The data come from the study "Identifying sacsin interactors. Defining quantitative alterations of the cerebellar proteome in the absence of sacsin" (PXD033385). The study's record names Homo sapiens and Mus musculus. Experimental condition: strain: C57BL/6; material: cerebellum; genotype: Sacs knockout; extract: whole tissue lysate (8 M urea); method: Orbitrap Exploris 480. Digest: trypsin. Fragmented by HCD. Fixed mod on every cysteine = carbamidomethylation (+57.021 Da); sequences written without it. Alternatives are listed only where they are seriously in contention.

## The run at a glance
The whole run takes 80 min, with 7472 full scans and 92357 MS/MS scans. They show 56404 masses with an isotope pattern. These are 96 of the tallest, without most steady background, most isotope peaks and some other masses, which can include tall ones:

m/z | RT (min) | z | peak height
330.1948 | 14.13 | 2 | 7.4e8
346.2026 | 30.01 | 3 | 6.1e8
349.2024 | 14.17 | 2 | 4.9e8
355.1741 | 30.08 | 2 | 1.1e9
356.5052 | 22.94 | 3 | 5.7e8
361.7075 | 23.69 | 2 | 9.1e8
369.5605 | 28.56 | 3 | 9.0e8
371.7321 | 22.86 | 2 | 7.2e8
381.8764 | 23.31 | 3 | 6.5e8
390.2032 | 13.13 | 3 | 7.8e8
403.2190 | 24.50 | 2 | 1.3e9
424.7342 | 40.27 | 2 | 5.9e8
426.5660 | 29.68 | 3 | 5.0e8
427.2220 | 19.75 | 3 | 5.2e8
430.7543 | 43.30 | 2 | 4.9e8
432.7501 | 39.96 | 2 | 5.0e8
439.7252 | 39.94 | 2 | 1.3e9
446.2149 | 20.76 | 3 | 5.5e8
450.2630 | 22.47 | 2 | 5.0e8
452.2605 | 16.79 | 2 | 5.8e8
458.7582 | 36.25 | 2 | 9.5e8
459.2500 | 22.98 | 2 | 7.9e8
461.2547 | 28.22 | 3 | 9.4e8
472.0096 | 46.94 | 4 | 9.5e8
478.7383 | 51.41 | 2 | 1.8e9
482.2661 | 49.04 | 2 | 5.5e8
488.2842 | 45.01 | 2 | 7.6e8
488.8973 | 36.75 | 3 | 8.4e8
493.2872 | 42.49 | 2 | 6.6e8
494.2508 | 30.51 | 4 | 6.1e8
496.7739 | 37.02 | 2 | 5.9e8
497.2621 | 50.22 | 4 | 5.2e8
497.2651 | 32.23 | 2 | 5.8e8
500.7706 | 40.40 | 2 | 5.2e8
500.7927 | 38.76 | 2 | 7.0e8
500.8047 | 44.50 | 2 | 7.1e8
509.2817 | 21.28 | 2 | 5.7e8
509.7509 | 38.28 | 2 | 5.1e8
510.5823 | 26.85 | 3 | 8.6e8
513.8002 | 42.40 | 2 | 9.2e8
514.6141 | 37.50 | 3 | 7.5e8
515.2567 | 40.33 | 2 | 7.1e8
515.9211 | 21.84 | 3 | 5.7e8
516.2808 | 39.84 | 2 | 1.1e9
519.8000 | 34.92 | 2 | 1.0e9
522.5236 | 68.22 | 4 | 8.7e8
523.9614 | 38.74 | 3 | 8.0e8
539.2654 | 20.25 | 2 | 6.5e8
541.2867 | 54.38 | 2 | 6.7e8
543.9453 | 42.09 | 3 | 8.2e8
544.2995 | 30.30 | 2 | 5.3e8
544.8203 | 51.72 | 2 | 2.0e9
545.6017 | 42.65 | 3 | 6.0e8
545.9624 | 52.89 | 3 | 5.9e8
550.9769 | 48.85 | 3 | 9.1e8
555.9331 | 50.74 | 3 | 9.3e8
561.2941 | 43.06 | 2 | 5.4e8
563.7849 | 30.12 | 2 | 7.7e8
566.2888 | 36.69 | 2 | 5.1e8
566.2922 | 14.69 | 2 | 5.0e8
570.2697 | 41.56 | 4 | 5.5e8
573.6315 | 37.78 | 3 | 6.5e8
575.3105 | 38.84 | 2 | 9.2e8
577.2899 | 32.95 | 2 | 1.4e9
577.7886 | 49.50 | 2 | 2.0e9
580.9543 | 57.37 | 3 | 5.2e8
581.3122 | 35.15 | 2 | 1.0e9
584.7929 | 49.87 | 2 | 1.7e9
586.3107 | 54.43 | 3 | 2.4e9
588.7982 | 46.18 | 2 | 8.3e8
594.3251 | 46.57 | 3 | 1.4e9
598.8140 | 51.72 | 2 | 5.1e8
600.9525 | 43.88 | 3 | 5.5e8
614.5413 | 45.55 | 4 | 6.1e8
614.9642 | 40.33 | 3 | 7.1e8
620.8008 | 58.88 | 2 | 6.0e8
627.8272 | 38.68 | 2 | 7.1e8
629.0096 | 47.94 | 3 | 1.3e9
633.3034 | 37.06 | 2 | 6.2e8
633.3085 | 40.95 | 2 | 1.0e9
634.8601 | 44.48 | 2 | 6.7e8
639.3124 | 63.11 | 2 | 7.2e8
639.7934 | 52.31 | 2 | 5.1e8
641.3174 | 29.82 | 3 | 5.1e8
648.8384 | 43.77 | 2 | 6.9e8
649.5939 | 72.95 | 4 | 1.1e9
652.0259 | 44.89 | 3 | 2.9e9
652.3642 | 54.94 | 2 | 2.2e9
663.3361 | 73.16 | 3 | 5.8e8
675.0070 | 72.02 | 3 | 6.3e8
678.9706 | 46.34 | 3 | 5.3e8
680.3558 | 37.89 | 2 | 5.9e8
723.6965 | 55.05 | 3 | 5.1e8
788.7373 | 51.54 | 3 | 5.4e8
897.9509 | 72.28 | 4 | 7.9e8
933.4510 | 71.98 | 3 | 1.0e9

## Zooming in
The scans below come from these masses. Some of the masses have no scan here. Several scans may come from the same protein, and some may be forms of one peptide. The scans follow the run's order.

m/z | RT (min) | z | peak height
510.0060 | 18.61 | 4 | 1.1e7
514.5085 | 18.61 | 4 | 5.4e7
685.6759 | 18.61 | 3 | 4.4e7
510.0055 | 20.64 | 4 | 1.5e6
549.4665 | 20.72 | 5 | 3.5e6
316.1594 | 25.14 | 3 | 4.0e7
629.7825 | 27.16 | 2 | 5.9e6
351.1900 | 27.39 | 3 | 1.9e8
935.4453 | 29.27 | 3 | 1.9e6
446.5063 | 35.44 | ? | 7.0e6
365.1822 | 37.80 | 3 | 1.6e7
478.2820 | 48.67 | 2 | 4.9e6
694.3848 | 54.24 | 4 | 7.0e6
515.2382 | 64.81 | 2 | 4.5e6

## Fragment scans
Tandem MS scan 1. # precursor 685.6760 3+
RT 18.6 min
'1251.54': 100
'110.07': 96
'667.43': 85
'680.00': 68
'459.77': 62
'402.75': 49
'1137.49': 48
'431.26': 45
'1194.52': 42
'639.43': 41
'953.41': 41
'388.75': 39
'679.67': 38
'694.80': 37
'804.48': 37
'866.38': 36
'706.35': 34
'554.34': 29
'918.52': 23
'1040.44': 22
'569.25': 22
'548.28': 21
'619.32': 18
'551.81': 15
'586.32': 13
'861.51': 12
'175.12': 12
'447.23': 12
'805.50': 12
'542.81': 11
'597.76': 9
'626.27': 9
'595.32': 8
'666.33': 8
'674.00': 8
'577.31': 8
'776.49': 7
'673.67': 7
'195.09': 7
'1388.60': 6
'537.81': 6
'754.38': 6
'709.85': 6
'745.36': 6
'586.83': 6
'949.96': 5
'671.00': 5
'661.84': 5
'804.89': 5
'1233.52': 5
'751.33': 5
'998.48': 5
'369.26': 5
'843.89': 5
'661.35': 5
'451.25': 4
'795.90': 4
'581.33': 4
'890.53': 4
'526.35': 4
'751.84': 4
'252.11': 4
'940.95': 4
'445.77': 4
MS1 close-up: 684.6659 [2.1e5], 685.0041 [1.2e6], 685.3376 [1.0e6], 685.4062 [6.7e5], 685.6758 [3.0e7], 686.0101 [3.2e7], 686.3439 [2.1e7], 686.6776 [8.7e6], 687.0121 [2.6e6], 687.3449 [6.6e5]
Likeliest peptide: RVLGQLHGGPSSCSATGTNR
Chance of being right: 0.99
From: Protease 1 (P15636, Achromobacter lyticus), a common contaminant
Peak labels: 175.12 = y1; 447.23 = y4; 548.28 = y5; 619.32 = y6; 706.35 = y7; 866.38 = y8; 953.41 = y9; 1040.44 = y10; 1137.49 = y11; 569.25 = y11^2; 1194.52 = y12; 597.76 = y12^2; 1251.54 = y13; 626.27 = y13^2; 1388.60 = y14; 694.80 = y14^2; 843.89 = y17^2; 949.96 = y19^2; 369.26 = b3; 554.34 = b5; 667.43 = b6; 804.48 = b7; 402.75 = b7^2; 861.51 = b8; 431.26 = b8^2; 918.52 = b9; 459.77 = b9^2; 551.81 = b11^2; 595.32 = b12^2; 754.38 = b15^2; 940.95 = b19^2; 1233.52 = y13-H2O; 451.25 = b9-NH3^2; 542.81 = b11-H2O^2; 586.32 = b12-H2O^2; 666.33 = b13-H2O^2; 709.85 = b14-H2O^2; 795.90 = b16-H2O^2; 526.35 = a5; 639.43 = a6; 776.49 = a7; 890.53 = a9; 679.67 = p-H2O^3; 680.00 = p-NH3^3; 195.09 = internal-HG; 252.11 = internal-HGG; 110.07 = immonium H

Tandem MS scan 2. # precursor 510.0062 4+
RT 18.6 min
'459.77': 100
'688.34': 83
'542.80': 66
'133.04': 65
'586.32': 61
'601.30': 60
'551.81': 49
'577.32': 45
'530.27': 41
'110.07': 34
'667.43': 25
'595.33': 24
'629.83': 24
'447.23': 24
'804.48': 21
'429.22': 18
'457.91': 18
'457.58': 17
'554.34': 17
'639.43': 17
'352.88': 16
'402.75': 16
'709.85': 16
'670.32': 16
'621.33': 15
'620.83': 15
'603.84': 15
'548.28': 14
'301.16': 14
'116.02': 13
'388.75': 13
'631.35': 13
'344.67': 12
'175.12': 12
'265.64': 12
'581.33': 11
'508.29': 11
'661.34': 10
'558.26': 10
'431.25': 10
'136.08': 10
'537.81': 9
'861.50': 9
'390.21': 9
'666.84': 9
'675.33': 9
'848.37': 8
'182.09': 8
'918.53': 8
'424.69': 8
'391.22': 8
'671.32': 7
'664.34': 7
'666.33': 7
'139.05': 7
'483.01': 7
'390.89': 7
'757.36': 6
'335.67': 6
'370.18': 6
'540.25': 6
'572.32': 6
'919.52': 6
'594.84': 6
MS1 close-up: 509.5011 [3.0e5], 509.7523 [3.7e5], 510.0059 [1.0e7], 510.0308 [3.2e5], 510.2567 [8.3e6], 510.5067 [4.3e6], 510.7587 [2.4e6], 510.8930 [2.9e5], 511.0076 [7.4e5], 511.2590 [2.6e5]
Against scan 1, the neutral mass is about 18.01 Da lighter. Shared peaks include that scan's b8, b8^2, b9, b9^2, b11^2, b12^2, y1 and y4. Shifted by that mass: scan 1's y5 to 530.27, y6 to 601.30, y7 to 688.34, y8 to 848.37.
Likeliest peptide: RVLGQLHGGPSSCSAT(-h2o)GTNR
Chance of being right: 0.85
From: Protease 1 (P15636, Achromobacter lyticus), a common contaminant
Peak labels: 175.12 = y1; 390.21 = y3; 447.23 = y4; 530.27 = y5; 265.64 = y5^2; 601.30 = y6; 301.16 = y6^2; 688.34 = y7; 344.67 = y7^2; 848.37 = y8; 424.69 = y8^2; 554.34 = b5; 667.43 = b6; 804.48 = b7; 402.75 = b7^2; 861.50 = b8; 431.25 = b8^2; 918.53 = b9; 459.77 = b9^2; 508.29 = b10^2; 551.81 = b11^2; 595.33 = b12^2; 675.33 = b13^2; 429.22 = y4-H2O; 670.32 = y7-H2O; 671.32 = y7-NH3; 335.67 = y7-H2O^2; 542.80 = b11-H2O^2; 586.32 = b12-H2O^2; 666.33 = b13-H2O^2; 666.84 = b13-NH3^2; 709.85 = b14-H2O^2; 639.43 = a6; 110.07 = immonium H; 133.04 = immonium C(cam)

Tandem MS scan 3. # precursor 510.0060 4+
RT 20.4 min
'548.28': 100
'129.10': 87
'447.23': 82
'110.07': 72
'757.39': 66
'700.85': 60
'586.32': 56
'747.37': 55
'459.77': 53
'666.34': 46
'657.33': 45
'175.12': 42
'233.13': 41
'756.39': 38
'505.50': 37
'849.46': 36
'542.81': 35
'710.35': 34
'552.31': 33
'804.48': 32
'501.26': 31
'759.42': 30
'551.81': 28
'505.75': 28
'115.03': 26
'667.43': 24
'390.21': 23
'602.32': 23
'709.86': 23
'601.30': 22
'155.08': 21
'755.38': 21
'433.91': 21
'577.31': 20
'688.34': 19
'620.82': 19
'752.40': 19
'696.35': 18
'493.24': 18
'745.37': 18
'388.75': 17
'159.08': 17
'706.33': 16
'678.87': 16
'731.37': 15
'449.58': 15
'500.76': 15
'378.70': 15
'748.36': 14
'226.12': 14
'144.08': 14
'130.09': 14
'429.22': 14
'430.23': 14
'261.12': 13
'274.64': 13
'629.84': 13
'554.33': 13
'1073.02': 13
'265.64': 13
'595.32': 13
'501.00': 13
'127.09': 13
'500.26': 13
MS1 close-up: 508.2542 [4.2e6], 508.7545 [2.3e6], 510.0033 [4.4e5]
Likeliest peptide: no peptide assigned

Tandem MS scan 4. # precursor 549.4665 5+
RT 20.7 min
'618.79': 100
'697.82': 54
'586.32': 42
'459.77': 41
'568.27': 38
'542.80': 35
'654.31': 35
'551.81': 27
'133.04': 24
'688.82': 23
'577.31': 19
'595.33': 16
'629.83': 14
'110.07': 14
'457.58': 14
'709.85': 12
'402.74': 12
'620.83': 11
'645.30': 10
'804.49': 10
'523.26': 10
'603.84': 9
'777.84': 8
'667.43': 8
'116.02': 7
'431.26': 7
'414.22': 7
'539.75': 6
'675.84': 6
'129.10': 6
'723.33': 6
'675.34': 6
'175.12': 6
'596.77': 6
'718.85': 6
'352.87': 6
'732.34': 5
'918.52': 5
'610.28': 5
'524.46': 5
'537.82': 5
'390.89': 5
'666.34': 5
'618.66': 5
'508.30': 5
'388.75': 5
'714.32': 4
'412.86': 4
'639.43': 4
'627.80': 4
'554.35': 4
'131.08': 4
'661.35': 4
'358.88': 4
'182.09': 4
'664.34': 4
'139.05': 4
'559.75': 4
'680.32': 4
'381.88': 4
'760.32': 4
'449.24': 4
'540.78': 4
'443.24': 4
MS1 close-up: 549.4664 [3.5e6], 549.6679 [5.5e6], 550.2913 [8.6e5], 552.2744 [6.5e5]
Likeliest peptide: RVLGQLHGGPSSCSATGT(-h2o)NRSDQYGR
Chance of being right: 0.45
Competing matches: RVLGQLHGGPSSCSATGTNRS(-h2o)DQYGR, 0.25; RVLGQLHGGPSSCSATGTNRSD(-h2o)QYGR, 0.20
From: Protease 1 (P15636, Achromobacter lyticus), a common contaminant
Peak labels under the best match: 175.12 = y1; 523.26 = y4; 539.75 = y9^2; 568.27 = y10^2; 618.79 = y11^2; 412.86 = y11^3; 654.31 = y12^2; 697.82 = y13^2; 777.84 = y14^2; 554.35 = b5; 667.43 = b6; 804.49 = b7; 402.74 = b7^2; 431.26 = b8^2; 918.52 = b9; 459.77 = b9^2; 508.30 = b10^2; 551.81 = b11^2; 595.33 = b12^2; 675.34 = b13^2; 718.85 = b14^2; 559.75 = y10-NH3^2; 610.28 = y11-NH3^2; 645.30 = y12-H2O^2; 688.82 = y13-H2O^2; 542.80 = b11-H2O^2; 586.32 = b12-H2O^2; 666.34 = b13-H2O^2; 709.85 = b14-H2O^2; 639.43 = a6; 110.07 = immonium H; 133.04 = immonium C(cam)

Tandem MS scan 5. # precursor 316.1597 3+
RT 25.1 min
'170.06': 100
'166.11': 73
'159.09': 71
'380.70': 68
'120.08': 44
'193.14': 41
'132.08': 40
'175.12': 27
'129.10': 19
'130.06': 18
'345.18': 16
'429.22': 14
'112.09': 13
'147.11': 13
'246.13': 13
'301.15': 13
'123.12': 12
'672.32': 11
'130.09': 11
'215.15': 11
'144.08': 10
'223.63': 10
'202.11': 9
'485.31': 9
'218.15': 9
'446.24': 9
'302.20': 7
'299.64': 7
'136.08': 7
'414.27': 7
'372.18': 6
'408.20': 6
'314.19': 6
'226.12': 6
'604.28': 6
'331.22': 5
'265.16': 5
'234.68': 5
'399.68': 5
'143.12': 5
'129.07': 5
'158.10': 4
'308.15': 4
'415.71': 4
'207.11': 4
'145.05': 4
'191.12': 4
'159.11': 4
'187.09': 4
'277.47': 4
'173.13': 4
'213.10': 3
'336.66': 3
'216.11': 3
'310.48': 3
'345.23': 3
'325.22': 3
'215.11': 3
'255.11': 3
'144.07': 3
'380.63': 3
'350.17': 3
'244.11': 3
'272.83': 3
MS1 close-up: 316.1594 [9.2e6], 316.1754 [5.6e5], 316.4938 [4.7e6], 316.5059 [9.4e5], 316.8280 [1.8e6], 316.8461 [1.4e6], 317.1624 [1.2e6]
Likeliest peptide: WAGWDRR
Chance of being right: 0.98
From: Protease 1 (P15636, Achromobacter lyticus), a common contaminant
Peak labels: 175.12 = y1; 331.22 = y2; 166.11 = y2^2; 223.63 = y3^2; 345.18 = y5^2; 380.70 = y6^2; 314.19 = y2-NH3; 429.22 = y3-NH3; 215.11 = y3-NH3^2; 308.15 = y4-NH3^2; 672.32 = y5-NH3; 336.66 = y5-NH3^2; 372.18 = y6-NH3^2; 310.48 = p-NH3^3; 112.09 = immonium R-NH3; 159.09 = immonium W

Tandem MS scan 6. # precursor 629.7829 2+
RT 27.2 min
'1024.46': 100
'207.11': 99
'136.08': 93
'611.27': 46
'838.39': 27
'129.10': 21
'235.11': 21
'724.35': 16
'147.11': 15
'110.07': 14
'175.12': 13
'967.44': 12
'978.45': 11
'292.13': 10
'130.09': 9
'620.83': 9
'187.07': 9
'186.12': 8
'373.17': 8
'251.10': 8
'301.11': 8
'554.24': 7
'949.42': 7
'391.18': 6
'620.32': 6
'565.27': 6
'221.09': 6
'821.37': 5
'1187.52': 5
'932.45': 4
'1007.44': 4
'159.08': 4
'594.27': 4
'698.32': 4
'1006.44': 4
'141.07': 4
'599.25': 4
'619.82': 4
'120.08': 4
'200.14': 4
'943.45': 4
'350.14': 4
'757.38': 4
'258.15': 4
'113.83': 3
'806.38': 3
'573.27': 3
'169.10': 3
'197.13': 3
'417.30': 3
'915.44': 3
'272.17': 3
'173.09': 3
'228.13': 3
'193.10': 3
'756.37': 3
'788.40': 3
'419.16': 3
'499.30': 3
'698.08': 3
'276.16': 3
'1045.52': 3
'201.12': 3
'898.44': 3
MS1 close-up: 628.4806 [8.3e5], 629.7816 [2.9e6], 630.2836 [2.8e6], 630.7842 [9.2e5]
Likeliest peptide: AYGENIGYS(fo)EK
Chance of being right: 0.90
From: Sodium/potassium-transporting ATPase subunit beta-1 (Atp1b1, P14094)
Peak labels: 147.11 = y1; 276.16 = y2; 391.18 = y3; 554.24 = y4; 611.27 = y5; 724.35 = y6; 838.39 = y7; 967.44 = y8; 1024.46 = y9; 1187.52 = y10; 594.27 = y10^2; 235.11 = b2; 292.13 = b3; 129.10 = y1-H2O; 130.09 = y1-NH3; 258.15 = y2-H2O; 373.17 = y3-H2O; 821.37 = y7-NH3; 949.42 = y8-H2O; 1006.44 = y9-H2O; 1007.44 = y9-NH3; 207.11 = a2; 159.08 = internal-GE-CO; 187.07 = internal-GE; 193.10 = internal-YG-CO; 200.14 = internal-NI-CO; 221.09 = internal-YG; 228.13 = internal-NI; 301.11 = internal-GEN; 350.14 = internal-YGE; 136.08 = immonium Y

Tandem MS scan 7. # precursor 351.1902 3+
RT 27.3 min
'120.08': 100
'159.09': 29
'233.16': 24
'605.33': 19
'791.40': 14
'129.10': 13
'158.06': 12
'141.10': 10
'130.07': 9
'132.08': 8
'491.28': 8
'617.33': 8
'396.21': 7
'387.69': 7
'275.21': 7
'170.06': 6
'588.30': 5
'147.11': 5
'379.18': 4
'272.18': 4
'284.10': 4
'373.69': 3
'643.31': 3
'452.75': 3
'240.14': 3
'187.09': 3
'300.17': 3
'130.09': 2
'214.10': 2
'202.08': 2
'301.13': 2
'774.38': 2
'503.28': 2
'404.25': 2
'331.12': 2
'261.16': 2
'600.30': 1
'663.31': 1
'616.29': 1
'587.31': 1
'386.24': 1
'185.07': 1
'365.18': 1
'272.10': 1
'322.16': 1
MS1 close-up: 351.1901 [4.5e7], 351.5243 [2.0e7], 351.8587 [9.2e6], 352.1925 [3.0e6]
Likeliest peptide: FIWNSEKK
Chance of being right: 0.99
From: Sodium/potassium-transporting ATPase subunit beta-1 (Atp1b1, P14094)
Peak labels: 147.11 = y1; 275.21 = y2; 404.25 = y3; 491.28 = y4; 605.33 = y5; 791.40 = y6; 396.21 = y6^2; 452.75 = y7^2; 261.16 = b2; 129.10 = y1-H2O; 130.09 = y1-NH3; 386.24 = y3-H2O; 587.31 = y5-H2O; 588.30 = y5-NH3; 774.38 = y6-NH3; 387.69 = y6-NH3^2; 233.16 = a2; 202.08 = internal-NS; 272.18 = internal-IW-CO; 300.17 = internal-IW; 301.13 = internal-WN; 331.12 = internal-NSE; 120.08 = immonium F; 159.09 = immonium W

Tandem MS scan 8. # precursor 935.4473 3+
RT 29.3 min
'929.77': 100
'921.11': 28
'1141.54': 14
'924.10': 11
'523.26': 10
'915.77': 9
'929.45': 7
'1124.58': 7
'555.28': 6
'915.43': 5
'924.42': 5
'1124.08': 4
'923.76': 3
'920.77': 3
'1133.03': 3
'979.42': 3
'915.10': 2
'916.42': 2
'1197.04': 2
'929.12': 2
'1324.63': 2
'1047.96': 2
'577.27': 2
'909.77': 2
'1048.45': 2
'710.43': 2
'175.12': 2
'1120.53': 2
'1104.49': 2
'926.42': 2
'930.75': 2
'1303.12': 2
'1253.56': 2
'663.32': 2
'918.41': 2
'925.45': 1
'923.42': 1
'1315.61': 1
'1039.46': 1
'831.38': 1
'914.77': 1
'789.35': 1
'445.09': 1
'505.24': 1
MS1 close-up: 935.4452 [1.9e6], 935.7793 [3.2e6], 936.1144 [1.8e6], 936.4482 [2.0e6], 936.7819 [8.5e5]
Likeliest peptide: (carb)-RVLGQLHGGPSSCSATGTNRSDQYGR
Chance of being right: 0.30
From: Protease 1 (P15636, Achromobacter lyticus), a common contaminant, if the peptide is right
Peak labels: 175.12 = y1; 523.26 = y4; 577.27 = y10^2; 663.32 = y12^2; 979.42 = y19^2; 1047.96 = y20^2; 1104.49 = y21^2; 1197.04 = y23^2; 1253.56 = y24^2; 1303.12 = y25^2; 710.43 = b6; 1141.54 = b22^2; 1315.61 = b25^2; 1039.46 = y20-NH3^2; 1133.03 = b22-NH3^2; 929.45 = p-H2O^3; 929.77 = p-NH3^3

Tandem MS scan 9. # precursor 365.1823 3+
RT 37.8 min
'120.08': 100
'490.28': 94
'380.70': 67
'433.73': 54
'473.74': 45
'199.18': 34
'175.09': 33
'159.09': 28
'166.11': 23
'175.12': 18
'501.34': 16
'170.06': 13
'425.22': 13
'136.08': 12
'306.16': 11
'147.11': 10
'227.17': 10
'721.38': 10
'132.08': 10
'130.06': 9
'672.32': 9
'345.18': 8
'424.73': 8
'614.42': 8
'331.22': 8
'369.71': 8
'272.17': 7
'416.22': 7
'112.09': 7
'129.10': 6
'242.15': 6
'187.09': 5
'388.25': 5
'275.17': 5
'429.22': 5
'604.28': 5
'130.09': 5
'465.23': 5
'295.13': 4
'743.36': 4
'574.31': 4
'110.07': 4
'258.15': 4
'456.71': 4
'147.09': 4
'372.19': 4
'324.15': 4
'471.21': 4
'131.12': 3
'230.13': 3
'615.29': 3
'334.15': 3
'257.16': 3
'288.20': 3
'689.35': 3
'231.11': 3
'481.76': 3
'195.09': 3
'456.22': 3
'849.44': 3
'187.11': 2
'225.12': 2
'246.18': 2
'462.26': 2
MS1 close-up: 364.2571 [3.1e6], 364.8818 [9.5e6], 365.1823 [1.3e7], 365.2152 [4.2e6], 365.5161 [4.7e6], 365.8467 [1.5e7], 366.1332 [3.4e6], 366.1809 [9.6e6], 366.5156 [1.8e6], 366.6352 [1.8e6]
Compared with scan 5, the neutral mass is about 147.07 Da heavier. Recurring here: that scan's y1, y2, y2^2, y5^2 and y6^2.
Likeliest peptide: FWAGWDRR
Chance of being right: 0.98
From: Protease 1 (P15636, Achromobacter lyticus), a common contaminant
Peak labels: 175.12 = y1; 331.22 = y2; 166.11 = y2^2; 689.35 = y5; 345.18 = y5^2; 380.70 = y6^2; 473.74 = y7^2; 334.15 = b2; 429.22 = y3-NH3; 615.29 = y4-NH3; 672.32 = y5-NH3; 743.36 = y6-NH3; 372.19 = y6-NH3^2; 465.23 = y7-NH3^2; 306.16 = a2; 112.09 = immonium R-NH3; 120.08 = immonium F; 159.09 = immonium W

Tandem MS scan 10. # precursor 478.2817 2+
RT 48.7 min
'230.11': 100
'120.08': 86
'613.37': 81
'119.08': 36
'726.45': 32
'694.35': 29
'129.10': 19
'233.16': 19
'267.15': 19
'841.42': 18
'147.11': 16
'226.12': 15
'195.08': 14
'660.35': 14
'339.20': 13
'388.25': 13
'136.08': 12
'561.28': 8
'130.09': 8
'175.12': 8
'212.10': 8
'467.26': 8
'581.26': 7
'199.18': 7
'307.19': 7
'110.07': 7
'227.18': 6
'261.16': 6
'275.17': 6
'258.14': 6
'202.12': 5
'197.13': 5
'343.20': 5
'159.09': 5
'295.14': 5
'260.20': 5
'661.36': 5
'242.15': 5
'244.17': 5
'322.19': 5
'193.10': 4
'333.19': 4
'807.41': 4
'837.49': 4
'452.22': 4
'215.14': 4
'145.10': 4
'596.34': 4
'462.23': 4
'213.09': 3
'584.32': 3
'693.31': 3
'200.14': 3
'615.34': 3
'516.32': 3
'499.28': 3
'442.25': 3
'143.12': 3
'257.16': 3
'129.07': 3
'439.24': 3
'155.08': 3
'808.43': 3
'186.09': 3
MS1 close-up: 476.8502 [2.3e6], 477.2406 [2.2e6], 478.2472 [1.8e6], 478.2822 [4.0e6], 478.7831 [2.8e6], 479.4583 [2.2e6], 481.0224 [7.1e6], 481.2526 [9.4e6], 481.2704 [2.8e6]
Likeliest peptide: TQIPQIQK
Chance of being right: 0.99
From: Sodium/potassium-transporting ATPase subunit beta-1 (Atp1b1, P14094)
Peak labels: 147.11 = y1; 275.17 = y2; 388.25 = y3; 516.32 = y4; 613.37 = y5; 307.19 = y5^2; 726.45 = y6; 230.11 = b2; 343.20 = b3; 129.10 = y1-H2O; 130.09 = y1-NH3; 257.16 = y2-H2O; 258.14 = y2-NH3; 499.28 = y4-NH3; 596.34 = y5-NH3; 837.49 = y7-NH3; 212.10 = b2-H2O; 213.09 = b2-NH3; 202.12 = a2; 339.20 = internal-QIP; 467.26 = internal-QIPQ

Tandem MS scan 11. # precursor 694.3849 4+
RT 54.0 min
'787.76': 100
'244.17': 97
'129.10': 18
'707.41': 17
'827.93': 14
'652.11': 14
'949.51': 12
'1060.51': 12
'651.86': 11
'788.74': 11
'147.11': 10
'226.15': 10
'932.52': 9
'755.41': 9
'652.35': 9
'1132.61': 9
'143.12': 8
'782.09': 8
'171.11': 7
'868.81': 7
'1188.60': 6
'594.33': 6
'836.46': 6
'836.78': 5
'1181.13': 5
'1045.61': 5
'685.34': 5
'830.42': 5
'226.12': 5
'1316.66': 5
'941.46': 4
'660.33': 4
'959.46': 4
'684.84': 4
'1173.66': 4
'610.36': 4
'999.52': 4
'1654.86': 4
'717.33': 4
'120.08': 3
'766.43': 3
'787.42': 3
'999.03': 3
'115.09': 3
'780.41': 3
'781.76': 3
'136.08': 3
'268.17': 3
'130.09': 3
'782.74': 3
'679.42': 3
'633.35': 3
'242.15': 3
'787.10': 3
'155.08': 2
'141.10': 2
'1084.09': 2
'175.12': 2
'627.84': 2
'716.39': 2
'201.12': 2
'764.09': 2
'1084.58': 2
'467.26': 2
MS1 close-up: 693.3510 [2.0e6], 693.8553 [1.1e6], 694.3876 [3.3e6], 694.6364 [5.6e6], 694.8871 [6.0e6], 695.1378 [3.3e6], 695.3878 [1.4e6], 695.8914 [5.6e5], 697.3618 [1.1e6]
Likeliest peptide: VAPPGLTQIPQIQKTEISFRPNDPK
Chance of being right: 0.90
From: Sodium/potassium-transporting ATPase subunit beta-1 (Atp1b1, P14094)
Peak labels: 147.11 = y1; 244.17 = y2; 716.39 = y12^2; 780.41 = y13^2; 949.51 = y16^2; 633.35 = y16^3; 836.46 = y22^3; 868.81 = y23^3; 651.86 = y23^4; 171.11 = b2; 268.17 = b3; 129.10 = y1-H2O; 130.09 = y1-NH3; 226.15 = y2-H2O; 143.12 = a2; 467.26 = internal-QIPQ; 594.33 = internal-PPGLTQ; 610.36 = internal-PGLTQI; 120.08 = immonium F; 652.11 = y23^4 iso1

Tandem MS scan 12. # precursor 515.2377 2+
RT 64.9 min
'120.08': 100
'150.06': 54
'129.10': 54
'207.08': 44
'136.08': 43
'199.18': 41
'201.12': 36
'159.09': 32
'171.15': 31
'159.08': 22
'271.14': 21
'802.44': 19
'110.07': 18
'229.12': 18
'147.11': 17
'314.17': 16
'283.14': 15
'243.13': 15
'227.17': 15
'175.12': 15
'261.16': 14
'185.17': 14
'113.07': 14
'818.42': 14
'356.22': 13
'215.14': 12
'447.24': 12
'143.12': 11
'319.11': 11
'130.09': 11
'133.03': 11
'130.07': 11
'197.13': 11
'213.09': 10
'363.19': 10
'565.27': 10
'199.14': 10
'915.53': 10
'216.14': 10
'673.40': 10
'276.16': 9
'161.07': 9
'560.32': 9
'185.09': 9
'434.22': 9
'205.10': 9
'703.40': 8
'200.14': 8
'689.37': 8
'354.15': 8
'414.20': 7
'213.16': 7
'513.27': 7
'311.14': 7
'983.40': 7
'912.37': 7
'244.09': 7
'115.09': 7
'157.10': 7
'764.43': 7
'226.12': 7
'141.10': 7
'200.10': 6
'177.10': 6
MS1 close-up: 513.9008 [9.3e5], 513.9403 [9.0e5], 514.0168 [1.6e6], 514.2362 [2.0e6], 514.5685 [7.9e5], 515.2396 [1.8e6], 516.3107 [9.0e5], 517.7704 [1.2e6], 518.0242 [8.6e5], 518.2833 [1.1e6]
Likeliest peptide: VGNIEYFGM
Chance of being right: 0.99
From: Sodium/potassium-transporting ATPase subunit beta-1 (Atp1b1, P14094)
Peak labels: 150.06 = y1; 207.08 = y2; 354.15 = y3; 157.10 = b2; 271.14 = b3; 513.27 = b5; 129.10 = a2; 414.20 = internal-GNIE; 120.08 = immonium F; 136.08 = immonium Y

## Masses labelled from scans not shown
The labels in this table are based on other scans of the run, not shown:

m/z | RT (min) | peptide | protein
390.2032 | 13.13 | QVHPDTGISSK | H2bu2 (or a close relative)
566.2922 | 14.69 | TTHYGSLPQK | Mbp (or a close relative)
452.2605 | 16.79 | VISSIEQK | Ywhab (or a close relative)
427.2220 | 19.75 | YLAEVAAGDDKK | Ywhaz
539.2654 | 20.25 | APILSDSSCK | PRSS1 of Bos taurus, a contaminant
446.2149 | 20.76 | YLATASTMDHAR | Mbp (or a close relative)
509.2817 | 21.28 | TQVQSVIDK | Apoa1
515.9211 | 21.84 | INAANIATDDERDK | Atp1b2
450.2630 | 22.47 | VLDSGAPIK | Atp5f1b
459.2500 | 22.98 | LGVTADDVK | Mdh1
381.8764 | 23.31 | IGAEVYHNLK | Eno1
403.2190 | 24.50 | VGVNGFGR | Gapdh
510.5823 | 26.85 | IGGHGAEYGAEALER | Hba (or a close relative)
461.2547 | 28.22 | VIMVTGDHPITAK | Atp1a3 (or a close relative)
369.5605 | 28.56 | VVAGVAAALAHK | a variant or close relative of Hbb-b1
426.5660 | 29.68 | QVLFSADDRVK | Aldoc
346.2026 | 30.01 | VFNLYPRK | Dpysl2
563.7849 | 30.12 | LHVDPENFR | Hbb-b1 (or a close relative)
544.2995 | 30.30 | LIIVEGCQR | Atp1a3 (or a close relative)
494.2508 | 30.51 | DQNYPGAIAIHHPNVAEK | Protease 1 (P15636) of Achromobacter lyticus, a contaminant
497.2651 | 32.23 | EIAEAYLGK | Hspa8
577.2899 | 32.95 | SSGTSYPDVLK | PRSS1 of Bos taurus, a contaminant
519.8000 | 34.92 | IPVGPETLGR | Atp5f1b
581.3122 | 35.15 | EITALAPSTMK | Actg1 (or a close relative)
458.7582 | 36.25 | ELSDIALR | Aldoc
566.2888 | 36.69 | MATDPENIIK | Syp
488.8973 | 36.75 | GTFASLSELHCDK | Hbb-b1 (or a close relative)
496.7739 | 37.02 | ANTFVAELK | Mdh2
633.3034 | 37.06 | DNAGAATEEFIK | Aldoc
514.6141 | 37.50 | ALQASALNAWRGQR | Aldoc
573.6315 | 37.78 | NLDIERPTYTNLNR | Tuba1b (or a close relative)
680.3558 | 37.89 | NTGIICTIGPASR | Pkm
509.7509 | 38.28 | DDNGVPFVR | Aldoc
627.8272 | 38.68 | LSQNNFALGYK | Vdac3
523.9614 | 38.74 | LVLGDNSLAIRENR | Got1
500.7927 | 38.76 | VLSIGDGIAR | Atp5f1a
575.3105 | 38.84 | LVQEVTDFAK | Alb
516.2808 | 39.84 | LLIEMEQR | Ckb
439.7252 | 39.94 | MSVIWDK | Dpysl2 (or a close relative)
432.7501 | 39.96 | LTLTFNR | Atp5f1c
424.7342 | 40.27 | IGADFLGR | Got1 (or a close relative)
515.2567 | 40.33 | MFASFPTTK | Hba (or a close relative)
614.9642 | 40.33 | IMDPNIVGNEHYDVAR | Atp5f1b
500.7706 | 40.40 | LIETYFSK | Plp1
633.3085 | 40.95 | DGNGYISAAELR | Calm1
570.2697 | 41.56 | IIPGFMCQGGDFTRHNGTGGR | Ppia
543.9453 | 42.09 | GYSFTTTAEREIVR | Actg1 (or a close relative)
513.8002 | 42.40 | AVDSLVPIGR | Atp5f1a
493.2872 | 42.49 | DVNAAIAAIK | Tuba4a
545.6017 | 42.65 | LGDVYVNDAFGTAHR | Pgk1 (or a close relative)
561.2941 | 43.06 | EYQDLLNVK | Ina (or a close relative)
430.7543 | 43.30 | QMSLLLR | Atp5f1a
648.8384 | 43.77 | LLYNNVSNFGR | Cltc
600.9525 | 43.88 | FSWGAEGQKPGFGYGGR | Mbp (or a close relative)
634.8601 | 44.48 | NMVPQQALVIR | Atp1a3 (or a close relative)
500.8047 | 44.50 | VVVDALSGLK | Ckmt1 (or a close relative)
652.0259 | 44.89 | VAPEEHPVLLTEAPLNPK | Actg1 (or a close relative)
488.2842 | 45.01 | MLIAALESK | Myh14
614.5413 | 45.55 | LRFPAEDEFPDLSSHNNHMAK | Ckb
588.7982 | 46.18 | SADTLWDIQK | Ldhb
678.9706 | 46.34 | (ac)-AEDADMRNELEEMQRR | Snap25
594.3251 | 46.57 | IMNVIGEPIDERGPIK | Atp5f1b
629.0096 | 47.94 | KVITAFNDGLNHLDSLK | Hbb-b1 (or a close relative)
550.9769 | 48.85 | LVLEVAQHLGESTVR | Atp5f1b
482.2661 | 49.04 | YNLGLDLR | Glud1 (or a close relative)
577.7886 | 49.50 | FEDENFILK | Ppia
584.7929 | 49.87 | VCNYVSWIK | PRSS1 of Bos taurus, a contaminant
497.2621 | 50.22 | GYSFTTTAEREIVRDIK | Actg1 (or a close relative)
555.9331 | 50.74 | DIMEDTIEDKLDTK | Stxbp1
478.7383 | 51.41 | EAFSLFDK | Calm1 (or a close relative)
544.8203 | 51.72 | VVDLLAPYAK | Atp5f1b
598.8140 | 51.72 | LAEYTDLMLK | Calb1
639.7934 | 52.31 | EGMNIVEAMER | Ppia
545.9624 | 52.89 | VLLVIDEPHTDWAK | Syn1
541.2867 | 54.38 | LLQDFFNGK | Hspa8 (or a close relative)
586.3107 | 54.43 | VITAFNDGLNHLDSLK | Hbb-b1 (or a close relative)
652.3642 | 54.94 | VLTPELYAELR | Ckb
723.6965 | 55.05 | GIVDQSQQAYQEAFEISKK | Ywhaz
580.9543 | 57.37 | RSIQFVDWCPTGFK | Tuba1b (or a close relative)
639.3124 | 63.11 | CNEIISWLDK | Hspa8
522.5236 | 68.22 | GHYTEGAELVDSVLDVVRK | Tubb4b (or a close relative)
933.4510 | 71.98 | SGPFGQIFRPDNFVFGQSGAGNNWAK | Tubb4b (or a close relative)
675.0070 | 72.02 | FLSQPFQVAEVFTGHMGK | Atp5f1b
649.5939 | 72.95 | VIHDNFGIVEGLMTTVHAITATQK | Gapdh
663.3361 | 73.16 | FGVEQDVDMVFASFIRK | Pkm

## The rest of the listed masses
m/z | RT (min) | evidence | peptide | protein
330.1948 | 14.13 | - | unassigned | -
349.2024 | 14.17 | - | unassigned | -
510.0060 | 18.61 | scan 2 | RVLGQLHGGPSSCSAT(-h2o)GTNR | Protease 1 (P15636) of Achromobacter lyticus, a contaminant
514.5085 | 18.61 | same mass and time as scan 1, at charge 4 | RVLGQLHGGPSSCSATGTNR | Protease 1 (P15636) of Achromobacter lyticus, a contaminant
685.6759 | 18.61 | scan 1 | RVLGQLHGGPSSCSATGTNR | Protease 1 (P15636) of Achromobacter lyticus, a contaminant
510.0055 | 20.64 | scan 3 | unassigned | -
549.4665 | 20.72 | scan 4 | RVLGQLHGGPSSCSATGT(-h2o)NRSDQYGR (site uncertain) | Protease 1 (P15636) of Achromobacter lyticus, a contaminant
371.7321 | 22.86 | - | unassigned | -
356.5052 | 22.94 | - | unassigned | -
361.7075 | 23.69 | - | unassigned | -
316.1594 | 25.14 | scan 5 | WAGWDRR | Protease 1 (P15636) of Achromobacter lyticus, a contaminant
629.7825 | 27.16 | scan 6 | AYGENIGYS(fo)EK | Atp1b1
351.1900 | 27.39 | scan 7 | FIWNSEKK | Atp1b1
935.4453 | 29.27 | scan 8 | (carb)-RVLGQLHGGPSSCSATGTNRSDQYGR (only a guess) | Protease 1 (P15636) of Achromobacter lyticus, a contaminant, if the peptide is right
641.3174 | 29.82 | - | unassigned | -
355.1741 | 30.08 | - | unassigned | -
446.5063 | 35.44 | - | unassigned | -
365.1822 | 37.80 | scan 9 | FWAGWDRR | Protease 1 (P15636) of Achromobacter lyticus, a contaminant
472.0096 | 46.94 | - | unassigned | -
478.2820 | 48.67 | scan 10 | TQIPQIQK | Atp1b1
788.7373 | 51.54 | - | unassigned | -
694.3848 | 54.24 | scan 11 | VAPPGLTQIPQIQKTEISFRPNDPK | Atp1b1
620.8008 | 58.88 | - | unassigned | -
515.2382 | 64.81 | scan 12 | VGNIEYFGM | Atp1b1
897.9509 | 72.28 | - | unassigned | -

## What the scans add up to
- Scans 1, 2, 4, 5 and 9: 4 peptides of Protease 1 (P15636, Achromobacter lyticus), a common contaminant. These scans cover residues 335-342 and 409-434 of its 653 residues. Scan 8 may belong here too.
- Scans 6, 7, 10, 11 and 12: 5 peptides of Sodium/potassium-transporting ATPase subunit beta-1 (Atp1b1, P14094). These scans cover residues 15-22, 72-96, 225-233 and 279-289 of its 304 residues.